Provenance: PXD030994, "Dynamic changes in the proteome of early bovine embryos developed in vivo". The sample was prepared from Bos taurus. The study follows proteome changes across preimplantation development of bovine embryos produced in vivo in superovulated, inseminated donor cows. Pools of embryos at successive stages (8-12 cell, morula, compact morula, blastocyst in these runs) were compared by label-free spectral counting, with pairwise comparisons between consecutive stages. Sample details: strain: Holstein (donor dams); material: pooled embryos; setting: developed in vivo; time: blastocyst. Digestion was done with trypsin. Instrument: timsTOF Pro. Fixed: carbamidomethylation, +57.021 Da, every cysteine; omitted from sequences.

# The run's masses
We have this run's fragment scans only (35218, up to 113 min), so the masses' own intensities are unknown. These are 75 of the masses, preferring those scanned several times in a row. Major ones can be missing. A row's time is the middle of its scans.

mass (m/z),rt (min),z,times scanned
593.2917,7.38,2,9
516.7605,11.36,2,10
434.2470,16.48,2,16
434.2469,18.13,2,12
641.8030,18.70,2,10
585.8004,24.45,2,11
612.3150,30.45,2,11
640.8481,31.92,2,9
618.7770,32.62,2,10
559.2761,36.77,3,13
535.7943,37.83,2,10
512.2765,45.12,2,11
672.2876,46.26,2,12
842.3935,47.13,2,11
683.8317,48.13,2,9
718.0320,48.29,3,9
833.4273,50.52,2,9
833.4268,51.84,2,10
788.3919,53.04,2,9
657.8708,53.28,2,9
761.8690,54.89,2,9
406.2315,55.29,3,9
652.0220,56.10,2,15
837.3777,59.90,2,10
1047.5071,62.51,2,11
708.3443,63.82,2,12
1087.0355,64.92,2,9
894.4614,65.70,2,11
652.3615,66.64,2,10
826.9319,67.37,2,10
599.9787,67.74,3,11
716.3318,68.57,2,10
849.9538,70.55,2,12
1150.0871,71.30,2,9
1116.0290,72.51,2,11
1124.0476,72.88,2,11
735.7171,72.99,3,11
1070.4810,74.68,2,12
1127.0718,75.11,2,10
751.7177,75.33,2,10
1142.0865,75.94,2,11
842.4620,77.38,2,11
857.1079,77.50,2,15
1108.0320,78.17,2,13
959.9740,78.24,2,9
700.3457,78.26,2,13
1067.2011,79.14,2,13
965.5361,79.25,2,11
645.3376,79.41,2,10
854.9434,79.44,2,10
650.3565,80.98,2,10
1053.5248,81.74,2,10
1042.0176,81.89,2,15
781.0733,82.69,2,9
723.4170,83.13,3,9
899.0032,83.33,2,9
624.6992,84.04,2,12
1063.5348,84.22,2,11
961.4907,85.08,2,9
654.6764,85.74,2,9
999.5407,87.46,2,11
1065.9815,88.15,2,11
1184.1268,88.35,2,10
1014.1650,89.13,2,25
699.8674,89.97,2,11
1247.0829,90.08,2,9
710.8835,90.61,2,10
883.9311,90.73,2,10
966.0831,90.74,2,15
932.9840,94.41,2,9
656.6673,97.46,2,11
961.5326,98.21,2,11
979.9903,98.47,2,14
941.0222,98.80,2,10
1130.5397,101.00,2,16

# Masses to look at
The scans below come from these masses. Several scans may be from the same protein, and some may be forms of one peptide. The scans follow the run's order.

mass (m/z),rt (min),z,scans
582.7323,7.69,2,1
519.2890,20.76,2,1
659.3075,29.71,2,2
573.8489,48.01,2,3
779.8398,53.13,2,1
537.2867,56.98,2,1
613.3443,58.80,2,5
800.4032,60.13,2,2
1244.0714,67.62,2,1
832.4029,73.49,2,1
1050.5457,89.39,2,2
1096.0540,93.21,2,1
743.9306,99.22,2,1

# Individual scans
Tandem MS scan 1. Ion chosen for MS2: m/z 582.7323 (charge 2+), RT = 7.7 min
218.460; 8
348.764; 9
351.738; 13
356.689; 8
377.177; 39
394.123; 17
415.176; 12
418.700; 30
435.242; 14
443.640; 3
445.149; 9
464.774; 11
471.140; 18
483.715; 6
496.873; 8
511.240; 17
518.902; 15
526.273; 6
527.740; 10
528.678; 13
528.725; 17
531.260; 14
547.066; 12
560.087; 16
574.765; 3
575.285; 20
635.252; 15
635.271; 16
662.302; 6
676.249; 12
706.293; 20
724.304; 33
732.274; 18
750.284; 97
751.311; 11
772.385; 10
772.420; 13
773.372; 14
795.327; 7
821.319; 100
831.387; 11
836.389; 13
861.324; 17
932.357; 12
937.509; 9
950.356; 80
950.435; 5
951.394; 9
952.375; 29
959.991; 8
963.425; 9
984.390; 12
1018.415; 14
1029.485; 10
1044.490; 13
Labelled peaks: y3 (377.18), b4 (415.18), EADE internal (445.15), y5 (635.27), y6-H2O (732.27), y6 (750.28), y7 (821.32), y8-H2O (932.36), y8 (950.36)
Top candidate: DVEADEEDSR
Reliability: secure

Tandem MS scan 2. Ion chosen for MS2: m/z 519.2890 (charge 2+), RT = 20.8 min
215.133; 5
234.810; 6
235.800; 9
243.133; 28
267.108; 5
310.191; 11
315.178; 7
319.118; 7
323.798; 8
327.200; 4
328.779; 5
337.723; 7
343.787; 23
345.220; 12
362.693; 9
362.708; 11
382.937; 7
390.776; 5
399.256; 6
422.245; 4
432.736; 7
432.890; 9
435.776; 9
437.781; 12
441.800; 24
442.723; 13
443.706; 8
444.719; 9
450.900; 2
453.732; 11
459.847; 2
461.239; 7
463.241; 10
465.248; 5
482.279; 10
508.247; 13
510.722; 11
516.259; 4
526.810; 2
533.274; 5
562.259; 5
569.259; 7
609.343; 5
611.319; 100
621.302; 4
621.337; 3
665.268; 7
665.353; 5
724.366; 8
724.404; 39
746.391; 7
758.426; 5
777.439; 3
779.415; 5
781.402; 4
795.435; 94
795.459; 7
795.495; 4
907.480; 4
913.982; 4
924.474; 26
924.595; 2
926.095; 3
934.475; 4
Labelled peaks: b2 (243.13), y3 (345.22), y6^2 (362.71), y8-H2O^2 (453.73), y4-NH3 (465.25), y4 (482.28), y5 (611.32), y6 (724.40), y7-H2O (777.44), y7 (795.46), y8-NH3 (907.48), y8 (924.47)
Top candidate: LEAIEHGLR
Reliability: secure

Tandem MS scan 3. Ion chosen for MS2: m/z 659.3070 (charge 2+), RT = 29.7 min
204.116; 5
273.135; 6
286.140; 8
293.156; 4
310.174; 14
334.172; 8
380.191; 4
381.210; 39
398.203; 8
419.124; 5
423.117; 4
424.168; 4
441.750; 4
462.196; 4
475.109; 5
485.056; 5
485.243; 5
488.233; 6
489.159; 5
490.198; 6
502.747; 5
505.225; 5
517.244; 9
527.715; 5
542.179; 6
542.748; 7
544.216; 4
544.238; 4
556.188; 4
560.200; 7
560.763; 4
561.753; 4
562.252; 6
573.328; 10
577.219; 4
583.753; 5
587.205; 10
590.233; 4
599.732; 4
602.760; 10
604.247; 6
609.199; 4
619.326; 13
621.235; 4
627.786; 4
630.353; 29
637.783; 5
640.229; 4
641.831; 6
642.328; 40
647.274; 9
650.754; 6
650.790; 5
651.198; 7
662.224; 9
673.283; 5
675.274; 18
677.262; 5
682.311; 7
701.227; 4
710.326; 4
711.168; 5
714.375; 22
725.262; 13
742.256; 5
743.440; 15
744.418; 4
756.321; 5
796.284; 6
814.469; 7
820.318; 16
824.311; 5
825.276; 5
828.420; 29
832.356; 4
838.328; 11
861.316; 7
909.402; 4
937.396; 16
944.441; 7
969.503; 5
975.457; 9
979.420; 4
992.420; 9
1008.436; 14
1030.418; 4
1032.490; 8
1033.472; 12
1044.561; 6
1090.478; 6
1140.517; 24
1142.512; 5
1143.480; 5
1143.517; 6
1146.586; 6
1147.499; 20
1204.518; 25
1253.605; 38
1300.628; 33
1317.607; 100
Labelled peaks: b3 (286.14), y2 (310.17), AYV internal (334.17), y3 (381.21), a5 (462.20), y8^2 (488.23), b5 (490.20), b6-NH3 (587.21), y11^2 (602.76), b6 (604.25), a7 (647.27), precursor-NH3^2 (650.79), b7 (675.27), y6 (714.38), b8-H2O (820.32), y7 (828.42), b8 (838.33), a9 (909.40), b9 (937.40), b10-CH4SO (944.44), y8 (975.46), b10 (1008.44), y9 (1032.49), y10 (1147.50), y11 (1204.52), precursor (1317.61)
Top candidate: IGDGM[Oxidation]NAYVAYK
Reliability: secure

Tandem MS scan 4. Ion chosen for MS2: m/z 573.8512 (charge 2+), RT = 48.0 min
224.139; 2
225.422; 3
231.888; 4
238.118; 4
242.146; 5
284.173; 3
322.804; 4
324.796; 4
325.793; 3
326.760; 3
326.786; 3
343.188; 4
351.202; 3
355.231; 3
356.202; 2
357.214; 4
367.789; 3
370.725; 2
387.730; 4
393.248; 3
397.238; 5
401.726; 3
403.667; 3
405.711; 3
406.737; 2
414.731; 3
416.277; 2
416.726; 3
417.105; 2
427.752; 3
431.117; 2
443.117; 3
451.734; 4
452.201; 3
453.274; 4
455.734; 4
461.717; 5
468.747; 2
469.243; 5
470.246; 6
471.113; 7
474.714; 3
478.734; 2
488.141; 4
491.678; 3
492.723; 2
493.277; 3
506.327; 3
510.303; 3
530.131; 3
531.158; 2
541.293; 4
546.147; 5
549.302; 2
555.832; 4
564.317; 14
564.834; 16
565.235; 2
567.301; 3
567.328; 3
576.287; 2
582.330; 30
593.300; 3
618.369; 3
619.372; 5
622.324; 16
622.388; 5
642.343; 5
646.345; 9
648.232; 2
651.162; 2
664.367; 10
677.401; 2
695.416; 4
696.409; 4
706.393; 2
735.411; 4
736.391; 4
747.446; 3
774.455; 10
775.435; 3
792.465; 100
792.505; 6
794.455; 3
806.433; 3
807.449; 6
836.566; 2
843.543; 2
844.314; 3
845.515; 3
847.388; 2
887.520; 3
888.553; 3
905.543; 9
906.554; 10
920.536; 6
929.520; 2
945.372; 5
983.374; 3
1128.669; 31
Labelled peaks: b2-H2O (224.14), b2 (242.15), y2 (284.17), b3 (355.23), y8^2 (453.27), y4 (469.24), precursor-H2O^2 (564.83), y5 (582.33), y6 (695.42), y7-NH3 (775.44), y7 (792.47), b7 (792.51), b8-H2O (845.52), y8 (905.54), y8 M+1 (906.55)
Top candidate: QLLPLLNAHK
Reliability: secure

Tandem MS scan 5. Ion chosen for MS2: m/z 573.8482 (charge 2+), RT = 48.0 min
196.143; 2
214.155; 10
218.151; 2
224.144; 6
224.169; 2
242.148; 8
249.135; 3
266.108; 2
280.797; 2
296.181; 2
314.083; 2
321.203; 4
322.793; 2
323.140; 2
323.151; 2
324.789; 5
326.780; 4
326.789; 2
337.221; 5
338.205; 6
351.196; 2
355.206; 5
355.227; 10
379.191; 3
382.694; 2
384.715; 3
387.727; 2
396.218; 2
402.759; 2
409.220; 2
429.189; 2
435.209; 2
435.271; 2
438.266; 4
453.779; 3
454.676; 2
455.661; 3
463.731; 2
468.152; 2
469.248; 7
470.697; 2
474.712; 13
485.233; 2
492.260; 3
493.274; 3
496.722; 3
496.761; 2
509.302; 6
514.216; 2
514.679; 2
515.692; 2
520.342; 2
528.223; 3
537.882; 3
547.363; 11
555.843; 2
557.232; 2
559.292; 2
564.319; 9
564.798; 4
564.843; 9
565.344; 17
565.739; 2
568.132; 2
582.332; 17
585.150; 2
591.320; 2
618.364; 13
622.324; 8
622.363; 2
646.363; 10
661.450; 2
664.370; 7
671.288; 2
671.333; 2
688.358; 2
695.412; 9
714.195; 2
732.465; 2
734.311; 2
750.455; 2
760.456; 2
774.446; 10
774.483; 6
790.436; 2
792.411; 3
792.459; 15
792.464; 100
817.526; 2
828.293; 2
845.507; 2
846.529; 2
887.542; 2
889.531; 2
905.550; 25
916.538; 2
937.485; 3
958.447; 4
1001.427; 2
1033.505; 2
The same precursor as scan 4 and at about the same time. Shared peaks include scan 4's b2, b3, y4, y5, y6, y7 and y8.
Labelled peaks: a2 (214.16), b2 (242.15), b3-H2O (337.22), b3-NH3 (338.21), y3 (355.21), b3 (355.23), PLLN internal (438.27), y4 (469.25), PLLNA internal (509.30), precursor-H2O^2 (564.84), y5 (582.33), PLLNAH internal (646.36), y6 (695.41), b7-H2O (774.48), y7 (792.46), y8 (905.55)
Top candidate: QLLPLLNAHK
Reliability: secure

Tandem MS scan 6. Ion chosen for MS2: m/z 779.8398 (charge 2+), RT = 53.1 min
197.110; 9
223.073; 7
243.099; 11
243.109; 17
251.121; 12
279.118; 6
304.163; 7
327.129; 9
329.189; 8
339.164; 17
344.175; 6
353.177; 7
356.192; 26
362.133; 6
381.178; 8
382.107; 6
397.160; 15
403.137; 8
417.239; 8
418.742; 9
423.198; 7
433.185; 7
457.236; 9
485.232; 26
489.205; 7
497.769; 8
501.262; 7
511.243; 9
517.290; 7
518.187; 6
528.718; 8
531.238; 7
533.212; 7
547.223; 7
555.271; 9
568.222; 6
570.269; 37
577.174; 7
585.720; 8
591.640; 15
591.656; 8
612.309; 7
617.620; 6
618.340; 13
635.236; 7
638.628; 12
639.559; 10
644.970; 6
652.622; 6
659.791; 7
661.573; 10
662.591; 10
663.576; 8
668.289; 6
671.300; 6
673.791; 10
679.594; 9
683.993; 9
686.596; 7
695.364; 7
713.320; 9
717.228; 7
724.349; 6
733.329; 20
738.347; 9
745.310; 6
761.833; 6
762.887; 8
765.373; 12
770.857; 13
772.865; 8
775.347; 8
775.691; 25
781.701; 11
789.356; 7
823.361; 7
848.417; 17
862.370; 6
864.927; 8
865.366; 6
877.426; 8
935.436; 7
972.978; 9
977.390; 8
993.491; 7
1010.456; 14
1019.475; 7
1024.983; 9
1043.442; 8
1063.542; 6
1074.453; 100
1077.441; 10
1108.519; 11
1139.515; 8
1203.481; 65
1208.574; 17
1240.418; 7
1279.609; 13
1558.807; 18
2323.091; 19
Labelled peaks: b3 (243.11), b4-NH3 (339.16), b4 (356.19), y3 (423.20), a5 (457.24), b5 (485.23), y7^2 (489.21), y8-H2O^2 (528.72), y4 (570.27), y5 (733.33), y6 (862.37), y7 (977.39), y8-CH4SO (1010.46), y8 (1074.45), y9 (1203.48)
Top candidate: NAGIEPDEYFM[Oxidation]TR
Reliability: secure
Probably mixed in: FMATNDLM[Oxidation]TELQK, charge 2, m/z 779.36; its peaks: y4 (517.29), y5 (618.34), y6 (765.37), y8 (993.49), y10 (1208.57), y11 (1279.61)

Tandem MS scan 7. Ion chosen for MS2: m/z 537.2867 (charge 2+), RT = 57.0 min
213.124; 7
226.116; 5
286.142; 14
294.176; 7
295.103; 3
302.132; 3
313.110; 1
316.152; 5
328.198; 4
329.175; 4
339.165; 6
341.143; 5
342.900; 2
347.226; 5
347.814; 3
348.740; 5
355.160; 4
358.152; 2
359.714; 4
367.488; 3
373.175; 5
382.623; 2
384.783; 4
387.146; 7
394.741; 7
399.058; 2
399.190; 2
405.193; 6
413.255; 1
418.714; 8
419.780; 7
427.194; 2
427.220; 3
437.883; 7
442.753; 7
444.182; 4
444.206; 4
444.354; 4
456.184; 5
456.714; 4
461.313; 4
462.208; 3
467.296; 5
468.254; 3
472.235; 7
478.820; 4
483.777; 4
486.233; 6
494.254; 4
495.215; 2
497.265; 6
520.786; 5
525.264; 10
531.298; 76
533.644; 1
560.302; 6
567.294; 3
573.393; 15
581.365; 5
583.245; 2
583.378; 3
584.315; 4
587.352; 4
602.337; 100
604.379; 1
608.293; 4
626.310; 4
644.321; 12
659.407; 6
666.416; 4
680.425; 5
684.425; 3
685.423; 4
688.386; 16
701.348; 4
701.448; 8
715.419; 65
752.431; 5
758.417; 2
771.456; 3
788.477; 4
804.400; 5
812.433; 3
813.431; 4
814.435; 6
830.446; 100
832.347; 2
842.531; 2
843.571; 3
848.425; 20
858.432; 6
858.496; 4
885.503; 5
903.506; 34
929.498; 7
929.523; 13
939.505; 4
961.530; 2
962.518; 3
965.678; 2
Labelled peaks: b3-H2O (226.12), SVD internal (302.13), y3-NH3 (328.20), b4-H2O (341.14), b5 (472.24), DLAW internal (486.23), b6-H2O (525.26), y4 (531.30), y5 (602.34), y6 (715.42), y7-H2O (812.43), y7-NH3 (813.43), y7 (830.45), y8 (929.52)
Top candidate: GSVDLAWAVR
Reliability: secure
Probably mixed in: GLDSQLISLK, charge 2, m/z 537.31; its peaks: y3 (347.23), y5 (573.39), y6 (701.45), y7 (788.48), y8 (903.51)

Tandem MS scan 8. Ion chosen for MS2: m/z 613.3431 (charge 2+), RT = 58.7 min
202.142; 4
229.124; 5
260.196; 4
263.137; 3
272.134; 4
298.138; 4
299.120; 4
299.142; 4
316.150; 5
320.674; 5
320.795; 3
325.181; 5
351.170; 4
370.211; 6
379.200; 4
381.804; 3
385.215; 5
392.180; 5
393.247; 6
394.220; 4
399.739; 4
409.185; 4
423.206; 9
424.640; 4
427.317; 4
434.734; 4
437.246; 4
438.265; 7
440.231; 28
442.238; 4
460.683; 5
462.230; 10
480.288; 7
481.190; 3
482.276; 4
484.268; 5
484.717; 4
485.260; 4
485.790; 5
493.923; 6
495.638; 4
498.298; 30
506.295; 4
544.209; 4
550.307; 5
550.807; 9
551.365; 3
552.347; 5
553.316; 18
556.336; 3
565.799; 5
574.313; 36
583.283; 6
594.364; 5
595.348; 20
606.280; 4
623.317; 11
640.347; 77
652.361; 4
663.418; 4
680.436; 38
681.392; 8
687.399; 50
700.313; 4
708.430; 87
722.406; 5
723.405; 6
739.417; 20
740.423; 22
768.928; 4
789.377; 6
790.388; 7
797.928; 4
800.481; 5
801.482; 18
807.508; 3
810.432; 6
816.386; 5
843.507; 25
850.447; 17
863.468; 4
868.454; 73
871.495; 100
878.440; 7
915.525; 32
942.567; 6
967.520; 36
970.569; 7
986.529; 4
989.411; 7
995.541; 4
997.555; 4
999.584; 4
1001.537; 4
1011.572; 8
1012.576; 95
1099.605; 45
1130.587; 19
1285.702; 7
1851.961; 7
Labelled peaks: b5 (595.35), b6 (652.36), b7 (723.41), b8 (810.43), y8 (915.53), y9-NH3 (995.54), y9 (1012.58)
Top candidate: RGPQRGASLQR
Reliability: probable

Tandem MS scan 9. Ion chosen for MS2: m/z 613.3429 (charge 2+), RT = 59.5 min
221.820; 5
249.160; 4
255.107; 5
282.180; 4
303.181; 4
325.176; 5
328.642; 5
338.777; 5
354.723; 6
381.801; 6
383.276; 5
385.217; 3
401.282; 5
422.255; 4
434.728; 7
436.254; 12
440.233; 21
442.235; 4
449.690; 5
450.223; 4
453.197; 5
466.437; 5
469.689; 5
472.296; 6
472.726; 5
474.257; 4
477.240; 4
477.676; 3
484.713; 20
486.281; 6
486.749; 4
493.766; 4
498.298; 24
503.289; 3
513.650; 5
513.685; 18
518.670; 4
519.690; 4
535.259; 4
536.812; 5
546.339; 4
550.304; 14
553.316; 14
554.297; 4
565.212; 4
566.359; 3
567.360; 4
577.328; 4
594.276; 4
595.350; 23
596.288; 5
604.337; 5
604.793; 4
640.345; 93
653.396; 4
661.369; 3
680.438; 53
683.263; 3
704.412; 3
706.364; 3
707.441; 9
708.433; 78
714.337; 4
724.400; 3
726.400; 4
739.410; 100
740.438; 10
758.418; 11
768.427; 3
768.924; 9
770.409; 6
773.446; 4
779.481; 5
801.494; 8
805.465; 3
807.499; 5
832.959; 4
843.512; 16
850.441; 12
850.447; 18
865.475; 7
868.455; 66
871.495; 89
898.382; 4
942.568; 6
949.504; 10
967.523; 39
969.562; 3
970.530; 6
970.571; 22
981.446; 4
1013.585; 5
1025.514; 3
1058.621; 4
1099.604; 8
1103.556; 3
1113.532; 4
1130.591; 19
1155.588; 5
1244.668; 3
Labelled peaks: y2 (303.18), y4 (503.29), b5-H2O (577.33), b5 (595.35), precursor-H2O^2 (604.34), b7-NH3 (706.36)
Top candidate: RGPQRGASLQR
Reliability: probable

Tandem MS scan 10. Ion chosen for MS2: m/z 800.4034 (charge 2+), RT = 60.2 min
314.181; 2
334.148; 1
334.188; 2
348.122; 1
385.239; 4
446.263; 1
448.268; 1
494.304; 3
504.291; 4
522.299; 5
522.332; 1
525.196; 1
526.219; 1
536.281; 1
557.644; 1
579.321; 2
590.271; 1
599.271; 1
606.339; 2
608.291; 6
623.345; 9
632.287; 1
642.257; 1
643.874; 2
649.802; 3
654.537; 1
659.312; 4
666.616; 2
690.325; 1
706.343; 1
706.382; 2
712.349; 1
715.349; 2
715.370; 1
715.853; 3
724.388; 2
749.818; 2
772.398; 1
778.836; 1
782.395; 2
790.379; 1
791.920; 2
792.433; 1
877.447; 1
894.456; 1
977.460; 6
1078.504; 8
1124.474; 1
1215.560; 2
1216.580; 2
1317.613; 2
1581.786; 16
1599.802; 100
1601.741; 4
Labelled peaks: b4 (385.24), y4 (446.26), a5 (494.30), b5-H2O (504.29), b5 (522.30), y10-H2O^2 (599.27), y10^2 (608.29), b6 (623.35), y11-H2O^2 (649.80), y6 (690.33), y12-H2O^2 (706.34), b7-H2O (706.38), y12^2 (715.35), y12^2 M+1 (715.85), b7 (724.39), y8 (977.46), y9 (1078.50), y10 (1215.56), precursor (1599.80)
Top candidate: GLLTHTTWEDALSR
Reliability: probable

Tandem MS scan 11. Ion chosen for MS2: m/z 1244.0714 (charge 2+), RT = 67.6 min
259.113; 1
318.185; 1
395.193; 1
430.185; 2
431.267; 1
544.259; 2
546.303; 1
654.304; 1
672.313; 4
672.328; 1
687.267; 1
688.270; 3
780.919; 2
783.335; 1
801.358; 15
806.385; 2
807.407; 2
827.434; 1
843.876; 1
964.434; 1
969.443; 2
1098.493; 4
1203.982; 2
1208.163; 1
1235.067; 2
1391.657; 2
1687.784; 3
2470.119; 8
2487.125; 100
Labelled peaks: y4 (431.27), b5 (544.26), b6-H2O (654.30), b6 (672.31), b7-H2O (783.34), b7 (801.36), b9 (969.44), b10 (1098.49), precursor-H2O^2 (1235.07), precursor (2487.13)
Top candidate: IESDVQEPAEPEEDLDIM[Oxidation]LGNK
Reliability: probable

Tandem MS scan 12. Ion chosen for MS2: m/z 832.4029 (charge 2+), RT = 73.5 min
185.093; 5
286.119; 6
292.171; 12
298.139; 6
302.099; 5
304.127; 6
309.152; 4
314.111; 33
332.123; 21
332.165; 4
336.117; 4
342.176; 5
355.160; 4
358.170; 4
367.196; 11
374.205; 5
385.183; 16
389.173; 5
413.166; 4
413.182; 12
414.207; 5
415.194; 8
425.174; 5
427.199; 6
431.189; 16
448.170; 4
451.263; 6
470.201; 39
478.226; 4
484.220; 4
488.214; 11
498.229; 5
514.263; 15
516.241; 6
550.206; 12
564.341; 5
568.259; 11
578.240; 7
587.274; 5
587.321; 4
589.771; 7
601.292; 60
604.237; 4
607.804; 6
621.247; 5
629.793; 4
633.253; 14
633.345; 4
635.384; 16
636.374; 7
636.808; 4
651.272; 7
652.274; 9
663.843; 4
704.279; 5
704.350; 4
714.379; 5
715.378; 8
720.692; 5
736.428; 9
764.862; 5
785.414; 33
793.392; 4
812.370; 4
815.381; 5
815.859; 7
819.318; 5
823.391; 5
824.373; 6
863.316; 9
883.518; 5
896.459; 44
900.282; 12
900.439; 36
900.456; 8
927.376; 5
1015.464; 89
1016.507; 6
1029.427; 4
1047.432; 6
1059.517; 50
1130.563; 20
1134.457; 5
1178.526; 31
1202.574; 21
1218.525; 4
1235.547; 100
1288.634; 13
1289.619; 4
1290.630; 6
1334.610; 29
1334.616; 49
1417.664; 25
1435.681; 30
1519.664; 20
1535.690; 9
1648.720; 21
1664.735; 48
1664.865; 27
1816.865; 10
Labelled peaks: b3-H2O (358.17), b4-H2O (415.19), y3 (451.26), b5-H2O (516.24), y4 (564.34), b6-H2O (587.27), y10-NH3^2 (607.80), y5 (635.38), y6 (736.43), precursor-H2O^2 (823.39), y7 (896.46), b9 (1029.43), y8 (1059.52), y9 (1130.56), y11 (1288.63), y12-H2O (1417.66), y12 (1435.68)
Top candidate: EVFGTAYCTALYLR
Reliability: secure

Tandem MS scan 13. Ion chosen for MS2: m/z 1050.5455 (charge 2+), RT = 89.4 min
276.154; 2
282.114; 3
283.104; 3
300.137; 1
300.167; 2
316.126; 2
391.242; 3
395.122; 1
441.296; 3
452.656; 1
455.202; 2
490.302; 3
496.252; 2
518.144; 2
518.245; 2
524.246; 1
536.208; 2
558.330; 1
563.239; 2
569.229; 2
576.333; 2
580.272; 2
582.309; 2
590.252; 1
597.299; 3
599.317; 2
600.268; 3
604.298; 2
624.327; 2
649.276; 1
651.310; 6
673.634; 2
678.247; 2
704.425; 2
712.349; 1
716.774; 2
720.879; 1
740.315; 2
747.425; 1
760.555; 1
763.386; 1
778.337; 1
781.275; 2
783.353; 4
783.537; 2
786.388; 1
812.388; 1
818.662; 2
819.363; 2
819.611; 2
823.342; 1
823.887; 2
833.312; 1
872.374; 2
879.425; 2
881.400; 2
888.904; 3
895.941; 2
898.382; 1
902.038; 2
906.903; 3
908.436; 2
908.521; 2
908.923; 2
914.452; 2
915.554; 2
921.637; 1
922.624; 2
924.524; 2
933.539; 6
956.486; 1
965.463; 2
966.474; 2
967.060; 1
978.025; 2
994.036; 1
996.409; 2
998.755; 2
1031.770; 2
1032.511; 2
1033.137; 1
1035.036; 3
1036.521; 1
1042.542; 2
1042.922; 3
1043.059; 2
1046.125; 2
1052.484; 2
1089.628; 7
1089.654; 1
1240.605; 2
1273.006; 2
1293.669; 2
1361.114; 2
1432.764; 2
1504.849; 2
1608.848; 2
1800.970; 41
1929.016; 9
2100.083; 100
Labelled peaks: b3-H2O (282.11), b3-NH3 (283.10), y3 (391.24), y4 (490.30), b5 (496.25), b6-NH3 (580.27), b6 (597.30), b7-NH3 (651.31), y6 (704.43), b8 (783.35), b9 (898.38), y9 (933.54), y19-NH3^2 (956.49), y11 (1089.63), y14 (1432.76), y18 (1800.97), y19 (1929.02), precursor (2100.08)
Top candidate: NGQPVTADDLGVTGALTVLMK
Reliability: secure

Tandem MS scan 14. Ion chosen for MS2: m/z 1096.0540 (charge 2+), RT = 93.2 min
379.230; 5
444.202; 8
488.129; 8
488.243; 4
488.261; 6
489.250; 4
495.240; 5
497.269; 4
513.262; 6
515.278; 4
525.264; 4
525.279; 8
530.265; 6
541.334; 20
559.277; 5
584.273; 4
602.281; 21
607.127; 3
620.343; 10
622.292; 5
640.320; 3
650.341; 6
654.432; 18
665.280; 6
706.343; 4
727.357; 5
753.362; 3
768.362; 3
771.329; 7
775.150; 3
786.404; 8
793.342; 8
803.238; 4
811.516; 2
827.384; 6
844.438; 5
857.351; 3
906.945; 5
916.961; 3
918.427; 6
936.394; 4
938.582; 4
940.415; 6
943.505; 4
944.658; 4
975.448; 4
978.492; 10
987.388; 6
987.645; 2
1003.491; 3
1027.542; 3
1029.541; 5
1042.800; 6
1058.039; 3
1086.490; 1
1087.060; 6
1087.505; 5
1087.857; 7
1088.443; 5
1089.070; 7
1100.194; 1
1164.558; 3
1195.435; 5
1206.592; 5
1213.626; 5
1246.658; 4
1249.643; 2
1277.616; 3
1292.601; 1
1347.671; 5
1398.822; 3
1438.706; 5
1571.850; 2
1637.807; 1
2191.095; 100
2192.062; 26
Labelled peaks: y4 (488.24), a4 (497.27), b4 (525.26), y5-H2O (584.27), y5 (602.28), b5-H2O (620.34), b6 (753.36), y13-H2O^2 (768.36), y7 (786.40), y15-NH3^2 (906.95), b8 (978.49), y9 (1027.54), precursor-H2O^2 (1087.06), b9 (1164.56), y10 (1213.63), b10 (1292.60), y12 (1438.71), precursor (2191.10)
Top candidate: LTFYLDPQWQLALNPSER
Reliability: probable

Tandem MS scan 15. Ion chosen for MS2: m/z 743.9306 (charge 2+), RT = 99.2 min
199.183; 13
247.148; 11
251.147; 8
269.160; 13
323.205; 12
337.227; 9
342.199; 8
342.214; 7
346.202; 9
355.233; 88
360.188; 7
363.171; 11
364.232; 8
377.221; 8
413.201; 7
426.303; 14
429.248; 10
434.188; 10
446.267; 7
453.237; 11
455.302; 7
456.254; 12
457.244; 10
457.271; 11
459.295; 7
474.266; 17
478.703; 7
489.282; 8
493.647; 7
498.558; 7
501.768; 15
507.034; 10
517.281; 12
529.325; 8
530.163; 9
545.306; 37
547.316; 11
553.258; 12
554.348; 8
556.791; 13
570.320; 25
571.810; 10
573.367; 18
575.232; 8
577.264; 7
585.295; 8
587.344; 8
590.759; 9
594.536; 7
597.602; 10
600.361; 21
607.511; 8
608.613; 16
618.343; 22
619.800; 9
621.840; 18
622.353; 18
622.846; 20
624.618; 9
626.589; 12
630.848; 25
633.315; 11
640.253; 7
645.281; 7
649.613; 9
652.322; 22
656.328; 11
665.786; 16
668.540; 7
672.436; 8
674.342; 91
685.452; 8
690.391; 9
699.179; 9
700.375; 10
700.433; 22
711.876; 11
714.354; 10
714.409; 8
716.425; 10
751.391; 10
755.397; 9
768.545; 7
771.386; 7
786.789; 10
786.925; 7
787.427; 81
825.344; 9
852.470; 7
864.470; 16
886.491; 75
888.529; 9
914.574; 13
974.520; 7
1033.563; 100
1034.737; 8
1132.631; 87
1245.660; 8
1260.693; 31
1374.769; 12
Labelled peaks: a2 (199.18), y2-H2O (251.15), y2 (269.16), b3-H2O (337.23), VLE internal (342.20), b3 (355.23), y3-H2O (364.23), VFVL internal (459.30), QVFV internal (474.27), y8^2 (517.28), y4 (545.31), y10-H2O^2 (621.84), y10^2 (630.85), y5-H2O (656.33), a6 (672.44), y5 (674.34), b6 (700.43), y6 (787.43), y7 (886.49), y8 (1033.56), y9 (1132.63), y10 (1260.69)
Top candidate: ILQVFVLEYLHL
Reliability: secure

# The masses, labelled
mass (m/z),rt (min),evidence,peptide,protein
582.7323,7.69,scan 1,DVEADEEDSR,EIF2S2
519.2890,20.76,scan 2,LEAIEHGLR,QPCT
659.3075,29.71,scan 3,IGDGM[Oxidation]NAYVAYK,SNX1
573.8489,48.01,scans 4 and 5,QLLPLLNAHK,ACP5
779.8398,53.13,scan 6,NAGIEPDEYFM[Oxidation]TR,EXOG
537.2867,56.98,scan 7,GSVDLAWAVR,MTHFD1L
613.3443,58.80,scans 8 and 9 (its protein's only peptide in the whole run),RGPQRGASLQR,FNDC1 (rests on one peptide)
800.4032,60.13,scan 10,GLLTHTTWEDALSR,NDUFS1
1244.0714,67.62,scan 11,IESDVQEPAEPEEDLDIM[Oxidation]LGNK,EIF2S2
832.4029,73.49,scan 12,EVFGTAYCTALYLR,PGP
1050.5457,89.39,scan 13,NGQPVTADDLGVTGALTVLMK,MTHFD1L
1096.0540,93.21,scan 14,LTFYLDPQWQLALNPSER,ENPP1
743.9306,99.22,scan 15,ILQVFVLEYLHL,QPCT

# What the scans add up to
- Scans 1 and 11: 2 peptides of Eukaryotic translation initiation factor 2 subunit 2 (EIF2S2, Q5E9D0). These scans cover residues 53-62 and 103-124 of its 333 residues.
- Scans 2 and 15: 2 peptides of Glutaminyl-peptide cyclotransferase (QPCT, Q28120). These scans cover residues 271-279 and 350-361 of its 361 residues.
- Scans 7 and 13: 2 peptides of Monofunctional C1-tetrahydrofolate synthase, mitochondrial (MTHFD1L, Q0VCR7). These scans cover residues 636-656 and 834-843 of its 975 residues.